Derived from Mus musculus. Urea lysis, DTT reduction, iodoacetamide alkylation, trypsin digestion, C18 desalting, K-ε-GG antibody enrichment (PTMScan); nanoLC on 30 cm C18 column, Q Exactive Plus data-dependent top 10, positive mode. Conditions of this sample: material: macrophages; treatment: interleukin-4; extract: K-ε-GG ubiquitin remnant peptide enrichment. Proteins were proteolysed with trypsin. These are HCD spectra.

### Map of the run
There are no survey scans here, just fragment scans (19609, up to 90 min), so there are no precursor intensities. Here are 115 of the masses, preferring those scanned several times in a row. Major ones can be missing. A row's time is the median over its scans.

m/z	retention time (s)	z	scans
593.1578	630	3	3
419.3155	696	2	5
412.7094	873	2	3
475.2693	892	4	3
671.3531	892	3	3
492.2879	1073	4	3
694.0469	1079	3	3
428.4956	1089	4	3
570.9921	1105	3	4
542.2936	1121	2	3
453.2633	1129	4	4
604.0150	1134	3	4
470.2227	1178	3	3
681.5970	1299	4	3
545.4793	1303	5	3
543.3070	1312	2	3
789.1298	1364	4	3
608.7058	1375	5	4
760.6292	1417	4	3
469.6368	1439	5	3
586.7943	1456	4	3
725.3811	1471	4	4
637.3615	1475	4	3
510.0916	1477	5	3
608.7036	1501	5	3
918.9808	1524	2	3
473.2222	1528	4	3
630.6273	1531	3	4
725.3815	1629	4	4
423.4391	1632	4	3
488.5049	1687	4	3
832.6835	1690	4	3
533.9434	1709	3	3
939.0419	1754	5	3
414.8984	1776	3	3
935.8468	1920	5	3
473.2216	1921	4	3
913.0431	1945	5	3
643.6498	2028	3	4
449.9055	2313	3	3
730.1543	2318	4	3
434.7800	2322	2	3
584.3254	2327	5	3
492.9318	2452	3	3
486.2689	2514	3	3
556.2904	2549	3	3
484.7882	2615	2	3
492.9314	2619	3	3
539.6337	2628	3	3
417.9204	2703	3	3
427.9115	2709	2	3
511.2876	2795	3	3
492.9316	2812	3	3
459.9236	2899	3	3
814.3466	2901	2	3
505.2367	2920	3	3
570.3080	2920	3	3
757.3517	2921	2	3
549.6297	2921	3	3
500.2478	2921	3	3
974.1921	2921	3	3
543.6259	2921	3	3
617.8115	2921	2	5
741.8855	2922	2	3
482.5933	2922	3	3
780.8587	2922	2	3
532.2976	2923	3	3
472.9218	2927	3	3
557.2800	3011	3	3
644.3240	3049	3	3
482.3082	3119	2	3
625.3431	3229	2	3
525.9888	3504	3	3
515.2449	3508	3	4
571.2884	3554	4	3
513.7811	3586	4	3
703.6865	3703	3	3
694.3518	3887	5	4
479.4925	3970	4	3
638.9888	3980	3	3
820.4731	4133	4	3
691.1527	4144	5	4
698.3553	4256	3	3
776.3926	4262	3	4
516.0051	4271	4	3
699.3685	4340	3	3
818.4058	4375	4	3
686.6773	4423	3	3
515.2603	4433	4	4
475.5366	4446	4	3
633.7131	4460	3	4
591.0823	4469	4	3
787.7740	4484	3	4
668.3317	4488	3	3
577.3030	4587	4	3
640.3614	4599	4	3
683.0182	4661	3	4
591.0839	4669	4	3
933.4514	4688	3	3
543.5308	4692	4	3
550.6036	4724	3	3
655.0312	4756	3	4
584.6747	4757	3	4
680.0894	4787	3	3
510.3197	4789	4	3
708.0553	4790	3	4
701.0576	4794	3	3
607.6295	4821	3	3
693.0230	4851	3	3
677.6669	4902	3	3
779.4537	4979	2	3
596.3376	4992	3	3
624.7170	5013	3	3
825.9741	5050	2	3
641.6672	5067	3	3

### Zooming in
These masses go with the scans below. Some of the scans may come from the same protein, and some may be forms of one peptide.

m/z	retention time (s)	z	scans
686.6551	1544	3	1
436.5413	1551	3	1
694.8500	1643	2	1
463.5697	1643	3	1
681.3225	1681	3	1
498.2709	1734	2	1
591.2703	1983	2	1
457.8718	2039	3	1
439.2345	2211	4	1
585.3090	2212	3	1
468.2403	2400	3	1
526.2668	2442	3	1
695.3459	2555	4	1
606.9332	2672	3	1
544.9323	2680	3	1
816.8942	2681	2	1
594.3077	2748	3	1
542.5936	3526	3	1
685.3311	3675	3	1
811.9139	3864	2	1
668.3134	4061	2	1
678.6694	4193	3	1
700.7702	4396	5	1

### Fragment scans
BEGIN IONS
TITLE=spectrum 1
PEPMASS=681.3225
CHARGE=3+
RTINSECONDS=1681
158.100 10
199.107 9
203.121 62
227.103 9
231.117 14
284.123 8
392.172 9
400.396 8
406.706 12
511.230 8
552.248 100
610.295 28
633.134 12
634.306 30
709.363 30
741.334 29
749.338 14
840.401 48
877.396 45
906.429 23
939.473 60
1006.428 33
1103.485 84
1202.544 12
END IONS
Assigned peaks:
ion	m/z
y3	392.172
y4	634.306
y5	749.338
y7	877.396
y8	1006.428
y9	1103.485
y9^2+	552.248
y10	1202.544
y16^2+	906.429
b2	231.117
b7	741.334
b8	840.401
b9	939.473
a2	203.121
int(PE-CO)	199.107
int(PE)	227.103
int(PEG)	284.123
Proposed peptide: MVSQSHAVVPEGADK(gg)GC(cam)R
Estimated probability: 99%

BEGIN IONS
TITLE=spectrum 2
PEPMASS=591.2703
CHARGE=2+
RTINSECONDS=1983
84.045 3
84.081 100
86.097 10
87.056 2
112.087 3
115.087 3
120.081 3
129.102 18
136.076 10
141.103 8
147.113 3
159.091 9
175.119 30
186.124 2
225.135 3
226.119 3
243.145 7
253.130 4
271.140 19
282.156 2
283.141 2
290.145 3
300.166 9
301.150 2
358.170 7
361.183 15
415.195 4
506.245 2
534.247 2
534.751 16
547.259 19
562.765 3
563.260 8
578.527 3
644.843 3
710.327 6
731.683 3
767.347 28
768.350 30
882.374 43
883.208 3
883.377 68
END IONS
Assigned peaks:
ion	m/z
y1	175.119
y2	290.145
y3	361.183
y4	547.259
y5	710.327
y6	767.347
y7	882.374
y8^2+	562.765
b2	300.166
b3	415.195
b2-H2O	282.156
b2-NH3	283.141
imm R-NH3	112.087
imm Y	136.076
imm W	159.091
Proposed peptide: GK(gg)DGYWADR
Estimated probability: 99%

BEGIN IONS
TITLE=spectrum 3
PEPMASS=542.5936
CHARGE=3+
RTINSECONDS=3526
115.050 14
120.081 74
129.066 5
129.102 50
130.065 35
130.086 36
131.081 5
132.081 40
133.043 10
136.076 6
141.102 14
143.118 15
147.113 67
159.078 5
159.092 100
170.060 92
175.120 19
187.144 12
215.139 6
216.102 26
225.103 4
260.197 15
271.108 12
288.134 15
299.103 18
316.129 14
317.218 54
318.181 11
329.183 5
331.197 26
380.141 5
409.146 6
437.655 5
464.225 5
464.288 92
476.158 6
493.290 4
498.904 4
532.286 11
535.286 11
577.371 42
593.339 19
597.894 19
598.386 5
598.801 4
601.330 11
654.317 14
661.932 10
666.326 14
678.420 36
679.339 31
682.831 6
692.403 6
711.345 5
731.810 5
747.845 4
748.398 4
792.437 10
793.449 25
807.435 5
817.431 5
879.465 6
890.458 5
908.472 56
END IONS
Assigned peaks:
ion	m/z
y1	147.113
y2	260.197
y3	317.218
y4	464.288
y5	577.371
y6	678.420
y7	793.449
y8	908.472
b2	316.129
b3	476.158
y1-H2O	129.102
y1-NH3	130.086
y6-NH3^2+	331.197
y8-H2O	890.458
y11-H2O^2+	711.345
a2	288.134
int(TL-CO)	187.144
int(TL)	215.139
int(LFG)	318.181
imm F	120.081
imm C(cam)	133.043
imm W	159.092
Proposed peptide: WEC(cam)K(gg)N(deam)DTLFGIK
Estimated probability: 90%

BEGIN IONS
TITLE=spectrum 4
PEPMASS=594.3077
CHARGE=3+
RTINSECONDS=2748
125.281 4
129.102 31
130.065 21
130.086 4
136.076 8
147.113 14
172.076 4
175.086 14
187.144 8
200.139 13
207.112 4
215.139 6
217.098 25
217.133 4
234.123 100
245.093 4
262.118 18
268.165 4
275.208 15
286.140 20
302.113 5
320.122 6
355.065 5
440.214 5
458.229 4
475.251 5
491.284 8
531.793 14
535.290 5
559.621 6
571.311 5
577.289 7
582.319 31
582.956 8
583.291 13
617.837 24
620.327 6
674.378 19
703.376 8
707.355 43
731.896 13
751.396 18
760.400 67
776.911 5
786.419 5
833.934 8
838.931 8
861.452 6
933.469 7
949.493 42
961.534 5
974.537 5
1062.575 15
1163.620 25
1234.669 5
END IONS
Assigned peaks:
ion	m/z
y1	147.113
y2	275.208
y4	491.284
y5	620.327
y6	707.355
y7	949.493
y7^2+	475.251
y8	1062.575
y8^2+	531.793
y9	1163.620
y9^2+	582.319
y10	1234.669
y10^2+	617.837
y11^2+	674.378
y12^2+	731.896
y13^2+	760.400
y14^2+	833.934
b2	262.118
y1-H2O	129.102
y1-NH3	130.086
y13-H2O^2+	751.396
b2-NH3	245.093
b3-NH3	302.113
a2	234.123
int(TI-CO)	187.144
int(TI)	215.139
int(GDL)	286.140
int(FGD)	320.122
Proposed peptide: NFGDLATIK(gg)SESEKK
Estimated probability: 99%

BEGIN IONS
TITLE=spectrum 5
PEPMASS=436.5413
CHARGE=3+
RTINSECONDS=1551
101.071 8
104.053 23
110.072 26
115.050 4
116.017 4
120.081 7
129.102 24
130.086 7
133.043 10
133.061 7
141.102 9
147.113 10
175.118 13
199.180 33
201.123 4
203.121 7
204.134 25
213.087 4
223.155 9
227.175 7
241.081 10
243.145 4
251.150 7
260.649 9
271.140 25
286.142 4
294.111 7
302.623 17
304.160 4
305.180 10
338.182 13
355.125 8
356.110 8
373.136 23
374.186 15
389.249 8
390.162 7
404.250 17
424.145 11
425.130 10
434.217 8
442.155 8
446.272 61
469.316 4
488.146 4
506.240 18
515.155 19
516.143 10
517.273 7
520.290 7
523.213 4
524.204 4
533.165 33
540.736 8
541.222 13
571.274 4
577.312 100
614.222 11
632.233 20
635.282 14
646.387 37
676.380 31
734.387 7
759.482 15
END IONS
Assigned peaks:
ion	m/z
y1	147.113
y2	204.134
y3	446.272
y4	577.312
y5	676.380
b3	373.136
b4	533.165
b5	632.233
y1-H2O	129.102
y1-NH3	130.086
b2-NH3	241.081
b3-H2O	355.125
b3-NH3	356.110
b4-H2O	515.155
b4-NH3	516.143
b5-H2O	614.222
a1	101.071
int(MK(gg))	374.186
imm M	104.053
imm C(cam)	133.043
Proposed peptide: QEDC(cam)VVMK(gg)GK
Estimated probability: 99%

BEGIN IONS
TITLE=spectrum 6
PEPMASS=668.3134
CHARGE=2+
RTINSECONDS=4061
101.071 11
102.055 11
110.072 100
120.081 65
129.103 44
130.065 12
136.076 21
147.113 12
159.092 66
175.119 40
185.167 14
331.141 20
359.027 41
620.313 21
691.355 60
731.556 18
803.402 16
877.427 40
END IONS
Assigned peaks:
ion	m/z
y1	175.119
y6	620.313
y7	691.355
y8	877.427
b3	331.141
imm Q	101.071
imm F	120.081
imm W	159.092
Proposed peptide: SGWQWAGGSPFR
Estimated probability: 90%

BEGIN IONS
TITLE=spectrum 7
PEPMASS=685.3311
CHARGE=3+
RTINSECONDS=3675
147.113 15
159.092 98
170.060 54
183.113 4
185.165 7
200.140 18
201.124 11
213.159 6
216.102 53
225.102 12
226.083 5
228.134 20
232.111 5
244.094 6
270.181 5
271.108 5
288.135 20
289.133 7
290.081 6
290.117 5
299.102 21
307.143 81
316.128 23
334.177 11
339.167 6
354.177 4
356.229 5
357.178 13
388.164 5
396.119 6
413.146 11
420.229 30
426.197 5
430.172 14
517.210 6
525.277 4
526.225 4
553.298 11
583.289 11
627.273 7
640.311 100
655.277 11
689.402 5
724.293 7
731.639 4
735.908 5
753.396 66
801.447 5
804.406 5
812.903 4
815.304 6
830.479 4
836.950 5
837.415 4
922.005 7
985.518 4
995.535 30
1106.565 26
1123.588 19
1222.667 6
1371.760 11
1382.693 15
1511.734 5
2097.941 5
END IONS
Assigned peaks:
ion	m/z
y1	147.113
y2	307.143
y3	420.229
y4	583.289
y5	640.311
y6	753.396
y7	995.535
y8	1123.588
y9	1222.667
y10	1382.693
y11	1511.734
b2	316.128
b3	430.172
y2-H2O	289.133
y2-NH3	290.117
y8-NH3	1106.565
y12-NH3^2+	804.406
b3-NH3	413.146
b4-NH3	526.225
b5-NH3	655.277
b6-NH3	815.304
a2	288.135
int(NL-CO)	200.140
int(EN-H2O)	226.083
int(NL)	228.134
int(EN)	244.094
int(EC(cam))	290.081
int(LGY)	334.177
int(ENL-H2O)	339.167
int(K(gg)L)	356.229
int(ENL)	357.178
int(C(cam)VQ)	388.164
int(NLEC(cam))	517.210
imm W	159.092
Proposed peptide: WENLEC(cam)VQK(gg)LGYIC(cam)K
Estimated probability: 99%

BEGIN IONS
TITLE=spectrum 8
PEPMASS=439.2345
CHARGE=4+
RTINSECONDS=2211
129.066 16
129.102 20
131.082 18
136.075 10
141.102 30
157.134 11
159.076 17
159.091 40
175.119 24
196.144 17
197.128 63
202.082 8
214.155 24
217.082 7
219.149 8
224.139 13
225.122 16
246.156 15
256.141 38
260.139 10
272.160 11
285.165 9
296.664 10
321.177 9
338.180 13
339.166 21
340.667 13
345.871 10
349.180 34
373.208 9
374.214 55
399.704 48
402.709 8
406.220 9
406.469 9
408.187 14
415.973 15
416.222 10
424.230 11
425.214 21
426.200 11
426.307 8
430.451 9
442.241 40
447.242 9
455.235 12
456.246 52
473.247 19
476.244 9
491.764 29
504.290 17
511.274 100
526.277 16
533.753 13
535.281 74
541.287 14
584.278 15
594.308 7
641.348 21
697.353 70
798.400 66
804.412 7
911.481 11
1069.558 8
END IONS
Assigned peaks:
ion	m/z
y1	175.119
y2	246.156
y3	374.214
y4	511.274
y4^2+	256.141
y5	697.353
y5^2+	349.180
y6	798.400
y6^2+	399.704
y7	911.481
y7^2+	456.246
y8^2+	491.764
y9	1069.558
y9^2+	535.281
y5-NH3^2+	340.667
y7-H2O^2+	447.242
y9-H2O^2+	526.277
b2-H2O	224.139
b2-NH3	225.122
b3-H2O	338.180
b3-NH3	339.166
b4-H2O	425.214
b4-NH3	426.200
a2	214.155
int(SA-CO)	131.082
int(SA)	159.076
int(NS)	202.082
int(SAL)	272.160
int(SALT)	373.208
imm W	159.091
Proposed peptide: QINSK(gg)SALTWHQAR
Estimated probability: 99%

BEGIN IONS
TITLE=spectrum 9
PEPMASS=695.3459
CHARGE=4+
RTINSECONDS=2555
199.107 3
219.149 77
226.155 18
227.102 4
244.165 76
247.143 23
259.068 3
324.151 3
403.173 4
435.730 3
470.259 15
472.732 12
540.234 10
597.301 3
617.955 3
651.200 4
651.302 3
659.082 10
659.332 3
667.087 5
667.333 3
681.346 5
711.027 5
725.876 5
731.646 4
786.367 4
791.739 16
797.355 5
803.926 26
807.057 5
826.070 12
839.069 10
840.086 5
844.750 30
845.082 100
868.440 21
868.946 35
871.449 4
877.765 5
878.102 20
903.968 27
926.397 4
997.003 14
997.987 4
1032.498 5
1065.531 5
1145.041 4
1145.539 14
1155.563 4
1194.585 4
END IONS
Assigned peaks:
ion	m/z
y2	244.165
y4	470.259
y8^2+	435.730
y11^2+	597.301
y13^2+	725.876
y15^2+	803.926
y16^2+	868.440
y17^2+	903.968
y18^2+	997.003
y19^2+	1065.531
y21^3+	844.750
y22^3+	877.765
b2	247.143
b5	786.367
b22^3+	878.102
y2-H2O	226.155
b20-H2O^2+	1194.585
a2	219.149
int(PT)	199.107
int(PE)	227.102
int(C(cam)K(gg))	403.173
int(C(cam)K(gg)H)	540.234
y16^2+ 13C	868.946
Proposed peptide: FVC(cam)K(gg)HWAEGVTRPPEPTTTPEPK
Estimated probability: 99%

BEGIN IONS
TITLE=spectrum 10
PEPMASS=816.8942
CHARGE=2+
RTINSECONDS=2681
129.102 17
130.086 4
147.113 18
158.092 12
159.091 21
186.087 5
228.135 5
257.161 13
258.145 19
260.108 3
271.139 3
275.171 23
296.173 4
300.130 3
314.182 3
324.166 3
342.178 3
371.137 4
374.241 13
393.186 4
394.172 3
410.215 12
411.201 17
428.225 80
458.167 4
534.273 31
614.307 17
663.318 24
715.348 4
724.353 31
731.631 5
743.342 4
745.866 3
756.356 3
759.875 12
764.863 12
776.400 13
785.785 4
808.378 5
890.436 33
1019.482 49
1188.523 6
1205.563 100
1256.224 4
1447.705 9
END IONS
Assigned peaks:
ion	m/z
y1	147.113
y2	275.171
y3	374.241
y4	534.273
y5	663.318
y6	776.400
y7	890.436
y8	1019.482
y9	1205.563
y10	1447.705
y10^2+	724.353
y11^2+	759.875
b2	186.087
b3	428.225
b4	614.307
b5	743.342
y1-H2O	129.102
y1-NH3	130.086
y2-H2O	257.161
y2-NH3	258.145
y9-NH3	1188.523
y10-H2O^2+	715.348
b3-H2O	410.215
b3-NH3	411.201
a2	158.092
parent-NH3^2+	808.378
int(NL)	228.135
int(C(cam)V)	260.108
int(AK(gg))	314.182
imm W	159.091
Proposed peptide: NAK(gg)WENLEC(cam)VQK
Estimated probability: 99%

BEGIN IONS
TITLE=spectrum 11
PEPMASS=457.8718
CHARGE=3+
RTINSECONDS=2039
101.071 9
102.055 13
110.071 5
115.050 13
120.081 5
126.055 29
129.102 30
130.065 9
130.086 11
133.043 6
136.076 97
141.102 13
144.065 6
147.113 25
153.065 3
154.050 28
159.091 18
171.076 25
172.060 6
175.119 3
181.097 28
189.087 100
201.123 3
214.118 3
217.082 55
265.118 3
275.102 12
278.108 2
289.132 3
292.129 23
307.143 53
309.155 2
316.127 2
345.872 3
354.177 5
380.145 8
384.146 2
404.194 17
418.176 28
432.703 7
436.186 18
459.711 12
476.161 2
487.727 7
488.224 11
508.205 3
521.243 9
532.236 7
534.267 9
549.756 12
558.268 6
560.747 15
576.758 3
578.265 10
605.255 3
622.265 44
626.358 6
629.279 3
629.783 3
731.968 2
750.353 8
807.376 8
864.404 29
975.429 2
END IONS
Assigned peaks:
ion	m/z
y1	147.113
y2	307.143
y3	436.186
y4	622.265
y5	864.404
y5^2+	432.703
y7^2+	578.265
b2	217.082
b3	380.145
b4	508.205
y1-H2O	129.102
y1-NH3	130.086
y2-H2O	289.132
y3-H2O	418.176
y6-NH3	975.429
y6-H2O^2+	487.727
y6-NH3^2+	488.224
b6-H2O^2+	459.711
a2	189.087
int(YQ)	292.129
int(WE)	316.127
int(WEC(cam))	476.161
int(YQK(gg))	534.267
int(K(gg)WE)	558.268
imm Q	101.071
imm E	102.055
imm C(cam)	133.043
imm Y	136.076
imm W	159.091
Proposed peptide: SEYQK(gg)WEC(cam)K
Estimated probability: 99%

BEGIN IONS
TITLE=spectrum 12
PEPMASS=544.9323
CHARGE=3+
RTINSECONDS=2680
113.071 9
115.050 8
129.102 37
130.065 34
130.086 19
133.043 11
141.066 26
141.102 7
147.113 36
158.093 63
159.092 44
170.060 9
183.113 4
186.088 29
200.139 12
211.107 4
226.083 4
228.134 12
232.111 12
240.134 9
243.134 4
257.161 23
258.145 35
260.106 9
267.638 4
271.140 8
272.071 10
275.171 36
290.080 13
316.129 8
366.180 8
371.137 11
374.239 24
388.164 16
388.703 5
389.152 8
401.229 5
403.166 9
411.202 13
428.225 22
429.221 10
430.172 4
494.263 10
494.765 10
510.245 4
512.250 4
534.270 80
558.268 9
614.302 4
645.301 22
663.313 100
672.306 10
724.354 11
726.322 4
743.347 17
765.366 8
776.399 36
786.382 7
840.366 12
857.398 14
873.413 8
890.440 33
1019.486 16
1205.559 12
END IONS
The same neutral mass as scan 10, at another charge and at about the same time. The peaks in common include that scan's y3, y4, y5, y6, y7, y8, y9 and y10^2+.
Assigned peaks:
ion	m/z
y1	147.113
y2	275.171
y3	374.239
y4	534.270
y4^2+	267.638
y5	663.313
y6	776.399
y6^2+	388.703
y7	890.440
y8	1019.486
y8^2+	510.245
y9	1205.559
y10^2+	724.354
b2	186.088
b3	428.225
b4	614.302
b5	743.347
b6	857.398
y1-H2O	129.102
y1-NH3	130.086
y2-H2O	257.161
y2-NH3	258.145
y5-H2O	645.301
y7-NH3	873.413
b3-NH3	411.202
b5-NH3	726.322
b6-NH3	840.366
a2	158.093
int(NL-CO)	200.139
int(NL)	228.134
int(C(cam)V-CO)	232.111
int(LE)	243.134
int(C(cam)V)	260.106
int(EC(cam)-H2O)	272.071
int(EC(cam))	290.080
int(WE)	316.129
int(EC(cam)V-H2O)	371.137
int(C(cam)VQ)	388.164
int(EC(cam)V)	389.152
int(LEC(cam))	403.166
int(WEN)	430.172
int(K(gg)WE)	558.268
int(K(gg)WEN)	672.306
imm C(cam)	133.043
imm W	159.092
Proposed peptide: NAK(gg)WENLEC(cam)VQK
Estimated probability: 99%

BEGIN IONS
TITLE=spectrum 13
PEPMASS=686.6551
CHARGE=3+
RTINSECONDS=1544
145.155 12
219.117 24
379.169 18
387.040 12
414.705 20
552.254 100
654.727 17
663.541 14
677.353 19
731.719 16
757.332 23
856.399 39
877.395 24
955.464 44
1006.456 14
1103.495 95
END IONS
Relative to scan 1, this peptide measures about 16.00 Da heavier. Shared peaks include scan 1's y7, y9 and y9^2+. Shifted by that mass: that scan's b7 to 757.332, b8 to 856.399, b9 to 955.464.
Assigned peaks:
ion	m/z
y7	877.395
y9	1103.495
y9^2+	552.254
b7	757.332
b7^2+	379.169
b8	856.399
b9	955.464
a2	219.117
Proposed peptide: M(ox)VSQSHAVVPEGADK(gg)GC(cam)R
Estimated probability: 90%

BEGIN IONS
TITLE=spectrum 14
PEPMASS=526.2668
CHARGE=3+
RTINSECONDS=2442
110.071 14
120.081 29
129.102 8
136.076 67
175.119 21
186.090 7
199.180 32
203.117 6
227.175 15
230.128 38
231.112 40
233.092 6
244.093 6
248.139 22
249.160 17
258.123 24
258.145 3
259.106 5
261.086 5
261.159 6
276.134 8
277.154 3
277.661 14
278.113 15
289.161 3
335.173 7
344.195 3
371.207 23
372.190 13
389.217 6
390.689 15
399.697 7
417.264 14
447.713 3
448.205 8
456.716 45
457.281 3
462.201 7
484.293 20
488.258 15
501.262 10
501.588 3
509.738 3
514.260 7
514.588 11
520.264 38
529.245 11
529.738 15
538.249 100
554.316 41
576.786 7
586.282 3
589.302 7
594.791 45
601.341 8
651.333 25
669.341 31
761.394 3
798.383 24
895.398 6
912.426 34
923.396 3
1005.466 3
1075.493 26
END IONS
Assigned peaks:
ion	m/z
y1	175.119
y3	554.316
y3^2+	277.661
y4	669.341
y4^2+	335.173
y5	798.383
y5^2+	399.697
y6	912.426
y6^2+	456.716
y7	1075.493
y7^2+	538.249
y8^2+	594.791
y9^2+	651.333
b2	276.134
b3	389.217
y5-H2O^2+	390.689
y6-NH3	895.398
y6-H2O^2+	447.713
y6-NH3^2+	448.205
y7-H2O^2+	529.245
y7-NH3^2+	529.738
y8-NH3^2+	586.282
b2-H2O	258.123
b2-NH3	259.106
b3-H2O	371.207
b3-NH3	372.190
b4-H2O	484.293
b6-H2O	761.394
b8-H2O	1005.466
a2	248.139
parent-H2O^3+	520.264
int(LI-CO)	199.180
int(LI)	227.175
int(NE)	244.093
int(IY-CO)	249.160
int(FL)	261.159
int(IY)	277.154
int(YN)	278.113
imm H	110.071
imm F	120.081
imm Y	136.076
Proposed peptide: QFLIYNEDHK(gg)R
Estimated probability: 99%

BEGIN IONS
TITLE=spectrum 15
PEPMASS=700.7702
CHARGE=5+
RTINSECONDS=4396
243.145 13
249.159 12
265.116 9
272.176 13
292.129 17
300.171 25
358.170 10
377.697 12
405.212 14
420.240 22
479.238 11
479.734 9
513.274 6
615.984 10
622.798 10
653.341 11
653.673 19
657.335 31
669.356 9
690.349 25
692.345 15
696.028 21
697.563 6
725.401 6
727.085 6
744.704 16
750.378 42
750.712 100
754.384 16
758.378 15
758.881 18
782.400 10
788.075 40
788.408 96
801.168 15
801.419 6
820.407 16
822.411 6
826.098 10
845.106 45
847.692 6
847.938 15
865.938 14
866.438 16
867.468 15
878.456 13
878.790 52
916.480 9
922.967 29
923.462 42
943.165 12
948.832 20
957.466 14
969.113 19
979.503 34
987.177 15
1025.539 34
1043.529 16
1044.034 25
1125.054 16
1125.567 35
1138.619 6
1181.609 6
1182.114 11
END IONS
Assigned peaks:
ion	m/z
y6	692.345
y7	820.407
y8	957.466
y8^2+	479.238
y10^2+	622.798
y13^2+	758.378
y14^2+	822.411
y15^2+	865.938
y16^2+	922.967
y17^2+	979.503
y17^3+	653.341
y18^2+	1043.529
y18^3+	696.028
y19^2+	1125.054
y19^3+	750.378
y20^2+	1181.609
y20^3+	788.075
y23^3+	878.456
b2	300.171
b5	657.335
b6	754.384
b6^2+	377.697
b7	867.468
b9	1025.539
b9^2+	513.274
b10	1138.619
a2	272.176
int(NKD)	358.170
int(LYQ)	405.212
y17^3+ 13C	653.673
y19^3+ 13C	750.712
y13^2+ 13C	758.881
y20^3+ 13C	788.408
y15^2+ 13C	866.438
y16^2+ 13C	923.462
y18^2+ 13C	1044.034
y20^2+ 13C	1182.114
Proposed peptide: LWNKDPLTGILYQINSKSALTWHQARASC(cam)K
Estimated probability: 99%

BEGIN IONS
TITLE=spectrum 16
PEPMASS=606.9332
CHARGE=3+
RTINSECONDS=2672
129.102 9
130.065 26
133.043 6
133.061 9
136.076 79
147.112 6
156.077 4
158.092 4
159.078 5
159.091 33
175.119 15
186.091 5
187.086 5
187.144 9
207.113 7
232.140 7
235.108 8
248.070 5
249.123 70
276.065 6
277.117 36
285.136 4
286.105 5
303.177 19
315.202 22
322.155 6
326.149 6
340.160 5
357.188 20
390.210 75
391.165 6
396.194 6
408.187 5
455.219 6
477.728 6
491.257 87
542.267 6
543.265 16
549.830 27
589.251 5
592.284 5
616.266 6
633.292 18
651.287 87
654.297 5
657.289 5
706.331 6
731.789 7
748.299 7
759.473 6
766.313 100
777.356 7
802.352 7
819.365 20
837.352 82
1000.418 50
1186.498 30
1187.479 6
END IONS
Assigned peaks:
ion	m/z
y1	175.119
y2	232.140
y3	303.177
y4	390.210
y5	491.257
y6	651.287
y6^2+	326.149
y7	766.313
y8	837.352
y9	1000.418
y10	1186.498
b2	277.117
b3	391.165
b4	633.292
y1-NH3	158.092
y7-H2O	748.299
b4-NH3	616.266
b5-NH3	802.352
a2	249.123
int(YA-CO)	207.113
int(YA)	235.108
int(DC(cam)-CO)	248.070
int(DC(cam))	276.065
int(NK(gg))	357.188
int(NK(gg)W)	543.265
int(K(gg)WY)	592.284
int(NK(gg)WY)	706.331
imm C(cam)	133.043
imm Y	136.076
imm W	159.091
Proposed peptide: FENK(gg)WYADC(cam)TSAGR
Estimated probability: 99%

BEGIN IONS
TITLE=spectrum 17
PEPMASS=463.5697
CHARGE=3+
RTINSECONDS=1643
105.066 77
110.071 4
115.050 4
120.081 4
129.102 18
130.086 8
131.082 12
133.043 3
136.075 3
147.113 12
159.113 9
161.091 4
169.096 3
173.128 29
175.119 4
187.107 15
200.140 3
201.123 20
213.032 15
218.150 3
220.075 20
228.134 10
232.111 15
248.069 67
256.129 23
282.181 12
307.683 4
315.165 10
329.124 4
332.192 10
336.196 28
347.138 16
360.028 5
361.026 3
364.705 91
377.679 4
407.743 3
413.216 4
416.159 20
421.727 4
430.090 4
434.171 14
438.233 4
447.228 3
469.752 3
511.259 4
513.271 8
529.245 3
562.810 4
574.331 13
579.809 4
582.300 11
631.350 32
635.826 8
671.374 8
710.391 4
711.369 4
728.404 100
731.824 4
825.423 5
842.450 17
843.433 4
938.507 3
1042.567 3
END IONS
Assigned peaks:
ion	m/z
y1	147.113
y2	218.150
y3	332.192
y4	574.331
y5	631.350
y6	728.404
y6^2+	364.705
y7	842.450
y7^2+	421.727
y9	1042.567
b2	248.069
b3	347.138
b4	434.171
y1-H2O	129.102
y1-NH3	130.086
y2-H2O	200.140
y2-NH3	201.123
y3-NH3	315.165
y7-NH3	825.423
y7-NH3^2+	413.216
y8-NH3	938.507
y8-NH3^2+	469.752
y9-NH3^2+	513.271
y10-NH3^2+	562.810
b3-H2O	329.124
b4-H2O	416.159
b5-H2O	529.245
a2	220.075
int(VS-CO)	159.113
int(VS-H2O)	169.096
int(VS)	187.107
int(LN)	228.134
int(NPGK(gg))	511.259
int(PGK(gg)NA)	582.300
imm C(cam)	133.043
Proposed peptide: SC(cam)VSLNPGK(gg)NAK
Estimated probability: 99%

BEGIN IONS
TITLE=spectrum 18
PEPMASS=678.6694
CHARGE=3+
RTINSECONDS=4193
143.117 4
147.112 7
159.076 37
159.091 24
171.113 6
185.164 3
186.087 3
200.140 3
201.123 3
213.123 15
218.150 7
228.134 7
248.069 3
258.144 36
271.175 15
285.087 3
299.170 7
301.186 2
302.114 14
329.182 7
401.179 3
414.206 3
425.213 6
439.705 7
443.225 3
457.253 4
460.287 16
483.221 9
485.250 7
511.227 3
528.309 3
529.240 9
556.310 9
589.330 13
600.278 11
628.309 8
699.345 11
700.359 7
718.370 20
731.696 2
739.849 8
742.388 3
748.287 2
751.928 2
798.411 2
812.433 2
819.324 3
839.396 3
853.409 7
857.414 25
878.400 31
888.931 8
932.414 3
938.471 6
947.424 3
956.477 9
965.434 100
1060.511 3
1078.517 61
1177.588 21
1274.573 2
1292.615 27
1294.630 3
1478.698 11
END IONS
Assigned peaks:
ion	m/z
y1	147.112
y2	218.150
y3	460.287
y4	589.330
y5	718.370
y6	878.400
y6^2+	439.705
y7	965.434
y7^2+	483.221
y8	1078.517
y9	1177.588
y10	1292.615
y11	1478.698
y11^2+	739.849
y14^2+	853.409
y15^2+	888.931
y16^2+	938.471
b2	159.076
b3	258.144
b4	329.182
b6	443.225
b7	556.310
b8	742.388
b9	857.414
b10	956.477
y2-H2O	200.140
y2-NH3	201.123
y5-H2O	700.359
y7-H2O	947.424
y8-H2O	1060.511
b6-H2O	425.213
b9-H2O	839.396
a4	301.186
a7	528.309
int(VA-CO)	143.117
int(VA)	171.113
int(AGG)	186.087
int(GVA)	228.134
int(SC(cam))	248.069
int(AGGL)	299.170
int(WD)	302.114
int(WDV)	401.179
imm W	159.091
Proposed peptide: TGVAGGLWDVLSC(cam)EEK(gg)AK
Estimated probability: 99%

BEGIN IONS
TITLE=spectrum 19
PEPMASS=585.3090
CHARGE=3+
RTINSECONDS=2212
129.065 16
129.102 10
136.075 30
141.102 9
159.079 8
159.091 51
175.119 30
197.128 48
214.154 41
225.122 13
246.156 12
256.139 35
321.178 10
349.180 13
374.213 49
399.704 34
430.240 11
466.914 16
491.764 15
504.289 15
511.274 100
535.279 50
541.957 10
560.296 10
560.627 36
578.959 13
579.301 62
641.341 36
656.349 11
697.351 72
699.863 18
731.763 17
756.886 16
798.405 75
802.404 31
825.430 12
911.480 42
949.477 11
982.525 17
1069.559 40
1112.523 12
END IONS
The same neutral mass as scan 8, at another charge and at about the same time. Shared peaks include that scan's y5, y5^2+, y6, y6^2+, y7, y8^2+, y9 and y9^2+.
Assigned peaks:
ion	m/z
y1	175.119
y2	246.156
y3	374.213
y4	511.274
y4^2+	256.139
y5	697.351
y5^2+	349.180
y6	798.405
y6^2+	399.704
y7	911.480
y8	982.525
y8^2+	491.764
y9	1069.559
y9^2+	535.279
y10^2+	656.349
y11^2+	699.863
y11^3+	466.914
y12^2+	756.886
b2-NH3	225.122
b7-H2O	825.430
a2	214.154
parent-H2O^3+	579.301
imm W	159.091
Proposed peptide: QINSK(gg)SALTWHQAR
Estimated probability: 99%

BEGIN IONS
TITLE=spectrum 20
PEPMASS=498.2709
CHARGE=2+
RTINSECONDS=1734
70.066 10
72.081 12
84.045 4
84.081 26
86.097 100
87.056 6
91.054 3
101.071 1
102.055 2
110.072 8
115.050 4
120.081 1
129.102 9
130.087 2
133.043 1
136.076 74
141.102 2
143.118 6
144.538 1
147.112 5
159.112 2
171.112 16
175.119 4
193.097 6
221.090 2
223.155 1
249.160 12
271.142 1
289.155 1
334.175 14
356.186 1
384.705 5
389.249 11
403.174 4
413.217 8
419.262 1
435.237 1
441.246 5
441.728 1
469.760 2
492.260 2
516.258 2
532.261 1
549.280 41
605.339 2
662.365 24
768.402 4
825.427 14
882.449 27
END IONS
Assigned peaks:
ion	m/z
y1	147.112
y2	389.249
y3	549.280
y4	662.365
y5	825.427
y5^2+	413.217
y6	882.449
y6^2+	441.728
b2	171.112
b3	334.175
y1-H2O	129.102
y1-NH3	130.087
a2	143.118
int(GY-CO)	193.097
int(GY)	221.090
int(C(cam)K(gg))	403.174
int(IC(cam)K(gg))	516.258
imm K-NH3	84.081
imm L/I	86.097
imm C(cam)	133.043
imm Y	136.076
Proposed peptide: LGYIC(cam)K(gg)K
Estimated probability: 99%

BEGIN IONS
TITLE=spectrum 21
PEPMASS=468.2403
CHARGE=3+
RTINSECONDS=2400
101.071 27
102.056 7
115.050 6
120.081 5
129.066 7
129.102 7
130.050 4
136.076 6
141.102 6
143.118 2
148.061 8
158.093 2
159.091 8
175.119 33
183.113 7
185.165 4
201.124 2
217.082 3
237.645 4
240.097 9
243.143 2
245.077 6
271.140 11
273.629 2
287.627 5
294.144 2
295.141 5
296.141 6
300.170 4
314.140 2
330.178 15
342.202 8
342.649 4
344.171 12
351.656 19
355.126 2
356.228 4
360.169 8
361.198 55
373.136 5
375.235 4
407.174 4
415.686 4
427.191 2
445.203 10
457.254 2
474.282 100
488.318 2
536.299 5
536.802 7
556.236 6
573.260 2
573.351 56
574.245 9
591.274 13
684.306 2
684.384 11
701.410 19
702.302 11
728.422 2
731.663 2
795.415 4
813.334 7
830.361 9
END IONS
Assigned peaks:
ion	m/z
y1	175.119
y2	361.198
y3	474.282
y3^2+	237.645
y4	573.351
y5	701.410
b2	330.178
b3	445.203
b4	574.245
b4^2+	287.627
b5	702.302
b5^2+	351.656
b6	830.361
b6^2+	415.686
y1-NH3	158.093
y2-NH3	344.171
y3-NH3	457.254
y5-NH3	684.384
b3-H2O	427.191
b4-H2O	556.236
b5-H2O^2+	342.649
b6-NH3	813.334
b6-NH3^2+	407.174
int(DE-CO)	217.082
int(DE)	245.077
int(IW)	300.170
int(DEQ-H2O)	355.126
int(DEQ)	373.136
imm Q	101.071
imm E	102.056
imm W	159.091
Proposed peptide: SK(gg)DEQQVIWR
Estimated probability: 99%

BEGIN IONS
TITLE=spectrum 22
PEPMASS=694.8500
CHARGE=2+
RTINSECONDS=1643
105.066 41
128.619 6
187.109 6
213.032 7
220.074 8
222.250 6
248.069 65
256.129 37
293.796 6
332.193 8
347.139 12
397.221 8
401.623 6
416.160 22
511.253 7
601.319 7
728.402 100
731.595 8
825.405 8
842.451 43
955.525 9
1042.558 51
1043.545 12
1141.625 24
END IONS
The same neutral mass as scan 17, at another charge and at about the same time. Shared peaks include scan 17's b2, b3, y3, y6, y7 and y9.
Assigned peaks:
ion	m/z
y3	332.193
y6	728.402
y7	842.451
y8	955.525
y9	1042.558
y10	1141.625
b2	248.069
b3	347.139
b4-H2O	416.160
a2	220.074
int(VS)	187.109
int(PGK(gg))	397.221
Proposed peptide: SC(cam)VSLNPGK(gg)NAK
Estimated probability: 95%

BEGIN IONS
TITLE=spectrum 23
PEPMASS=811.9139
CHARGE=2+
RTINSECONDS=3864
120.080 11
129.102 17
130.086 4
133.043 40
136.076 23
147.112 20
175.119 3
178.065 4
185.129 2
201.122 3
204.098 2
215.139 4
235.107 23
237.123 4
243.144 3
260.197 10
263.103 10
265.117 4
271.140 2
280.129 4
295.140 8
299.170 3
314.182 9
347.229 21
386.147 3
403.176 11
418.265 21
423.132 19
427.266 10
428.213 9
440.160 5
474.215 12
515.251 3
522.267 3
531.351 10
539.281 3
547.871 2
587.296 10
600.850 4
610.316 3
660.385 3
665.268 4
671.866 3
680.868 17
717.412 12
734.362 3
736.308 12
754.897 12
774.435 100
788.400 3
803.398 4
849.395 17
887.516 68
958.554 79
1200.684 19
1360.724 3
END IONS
Assigned peaks:
ion	m/z
y1	147.112
y2	260.197
y3	347.229
y4	418.265
y5	531.351
y6	660.385
y7	717.412
y8	774.435
y9	887.516
y10	958.554
y11	1200.684
y11^2+	600.850
y12	1360.724
y12^2+	680.868
b2	263.103
b3	423.132
b4	665.268
b5	736.308
b6	849.395
y1-H2O	129.102
y1-NH3	130.086
y12-H2O^2+	671.866
a2	235.107
parent-NH3^2+	803.398
int(AI)	185.129
int(SI)	201.122
int(AIGG)	299.170
int(K(gg)A)	314.182
int(C(cam)K(gg))	403.176
int(K(gg)AI)	427.266
int(C(cam)K(gg)A)	474.215
int(C(cam)K(gg)AI)	587.296
imm F	120.080
imm C(cam)	133.043
Proposed peptide: DFC(cam)K(gg)AIGGELASIK
Estimated probability: 99%

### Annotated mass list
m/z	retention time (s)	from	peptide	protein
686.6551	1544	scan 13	M(ox)VSQSHAVVPEGADK(gg)GC(cam)R	Mrc1
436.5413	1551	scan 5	QEDC(cam)VVMK(gg)GK	Mrc1
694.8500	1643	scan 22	SC(cam)VSLNPGK(gg)NAK	Mrc1
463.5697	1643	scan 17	SC(cam)VSLNPGK(gg)NAK	Mrc1
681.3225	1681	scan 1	MVSQSHAVVPEGADK(gg)GC(cam)R	Mrc1
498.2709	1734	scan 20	LGYIC(cam)K(gg)K	Mrc1
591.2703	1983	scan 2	GK(gg)DGYWADR	Mrc1
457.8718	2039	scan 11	SEYQK(gg)WEC(cam)K	Mrc1
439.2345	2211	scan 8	QINSK(gg)SALTWHQAR	Mrc1
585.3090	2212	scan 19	QINSK(gg)SALTWHQAR	Mrc1
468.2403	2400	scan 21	SK(gg)DEQQVIWR	Mrc1
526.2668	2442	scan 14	QFLIYNEDHK(gg)R	Mrc1
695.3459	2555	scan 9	FVC(cam)K(gg)HWAEGVTRPPEPTTTPEPK	Mrc1
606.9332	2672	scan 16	FENK(gg)WYADC(cam)TSAGR	Mrc1
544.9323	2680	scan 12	NAK(gg)WENLEC(cam)VQK	Mrc1
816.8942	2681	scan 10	NAK(gg)WENLEC(cam)VQK	Mrc1
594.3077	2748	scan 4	NFGDLATIK(gg)SESEKK	Mrc1
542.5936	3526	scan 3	WEC(cam)K(gg)N(deam)DTLFGIK	Mrc1
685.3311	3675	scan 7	WENLEC(cam)VQK(gg)LGYIC(cam)K	Mrc1
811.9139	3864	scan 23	DFC(cam)K(gg)AIGGELASIK	Mrc1
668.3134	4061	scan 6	SGWQWAGGSPFR	Mrc1
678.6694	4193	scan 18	TGVAGGLWDVLSC(cam)EEK(gg)AK	Mrc1
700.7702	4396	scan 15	LWNKDPLTGILYQINSKSALTWHQARASC(cam)K	Mrc1

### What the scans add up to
- Scans 1, 2, 3, 4, 5, 6, 7, 8, 9, 10, 11, 12, 13, 14, 15, 16, 17, 18, 19, 20, 21, 22 and 23: 19 peptides of Macrophage mannose receptor 1 (Mrc1, Q61830). These scans cover residues 24-34, 95-111, 174-187, 219-248, 288-299, 315-342, 460-476, 488-505, 605-645, 678-701 and 831-845 of its 1456 residues.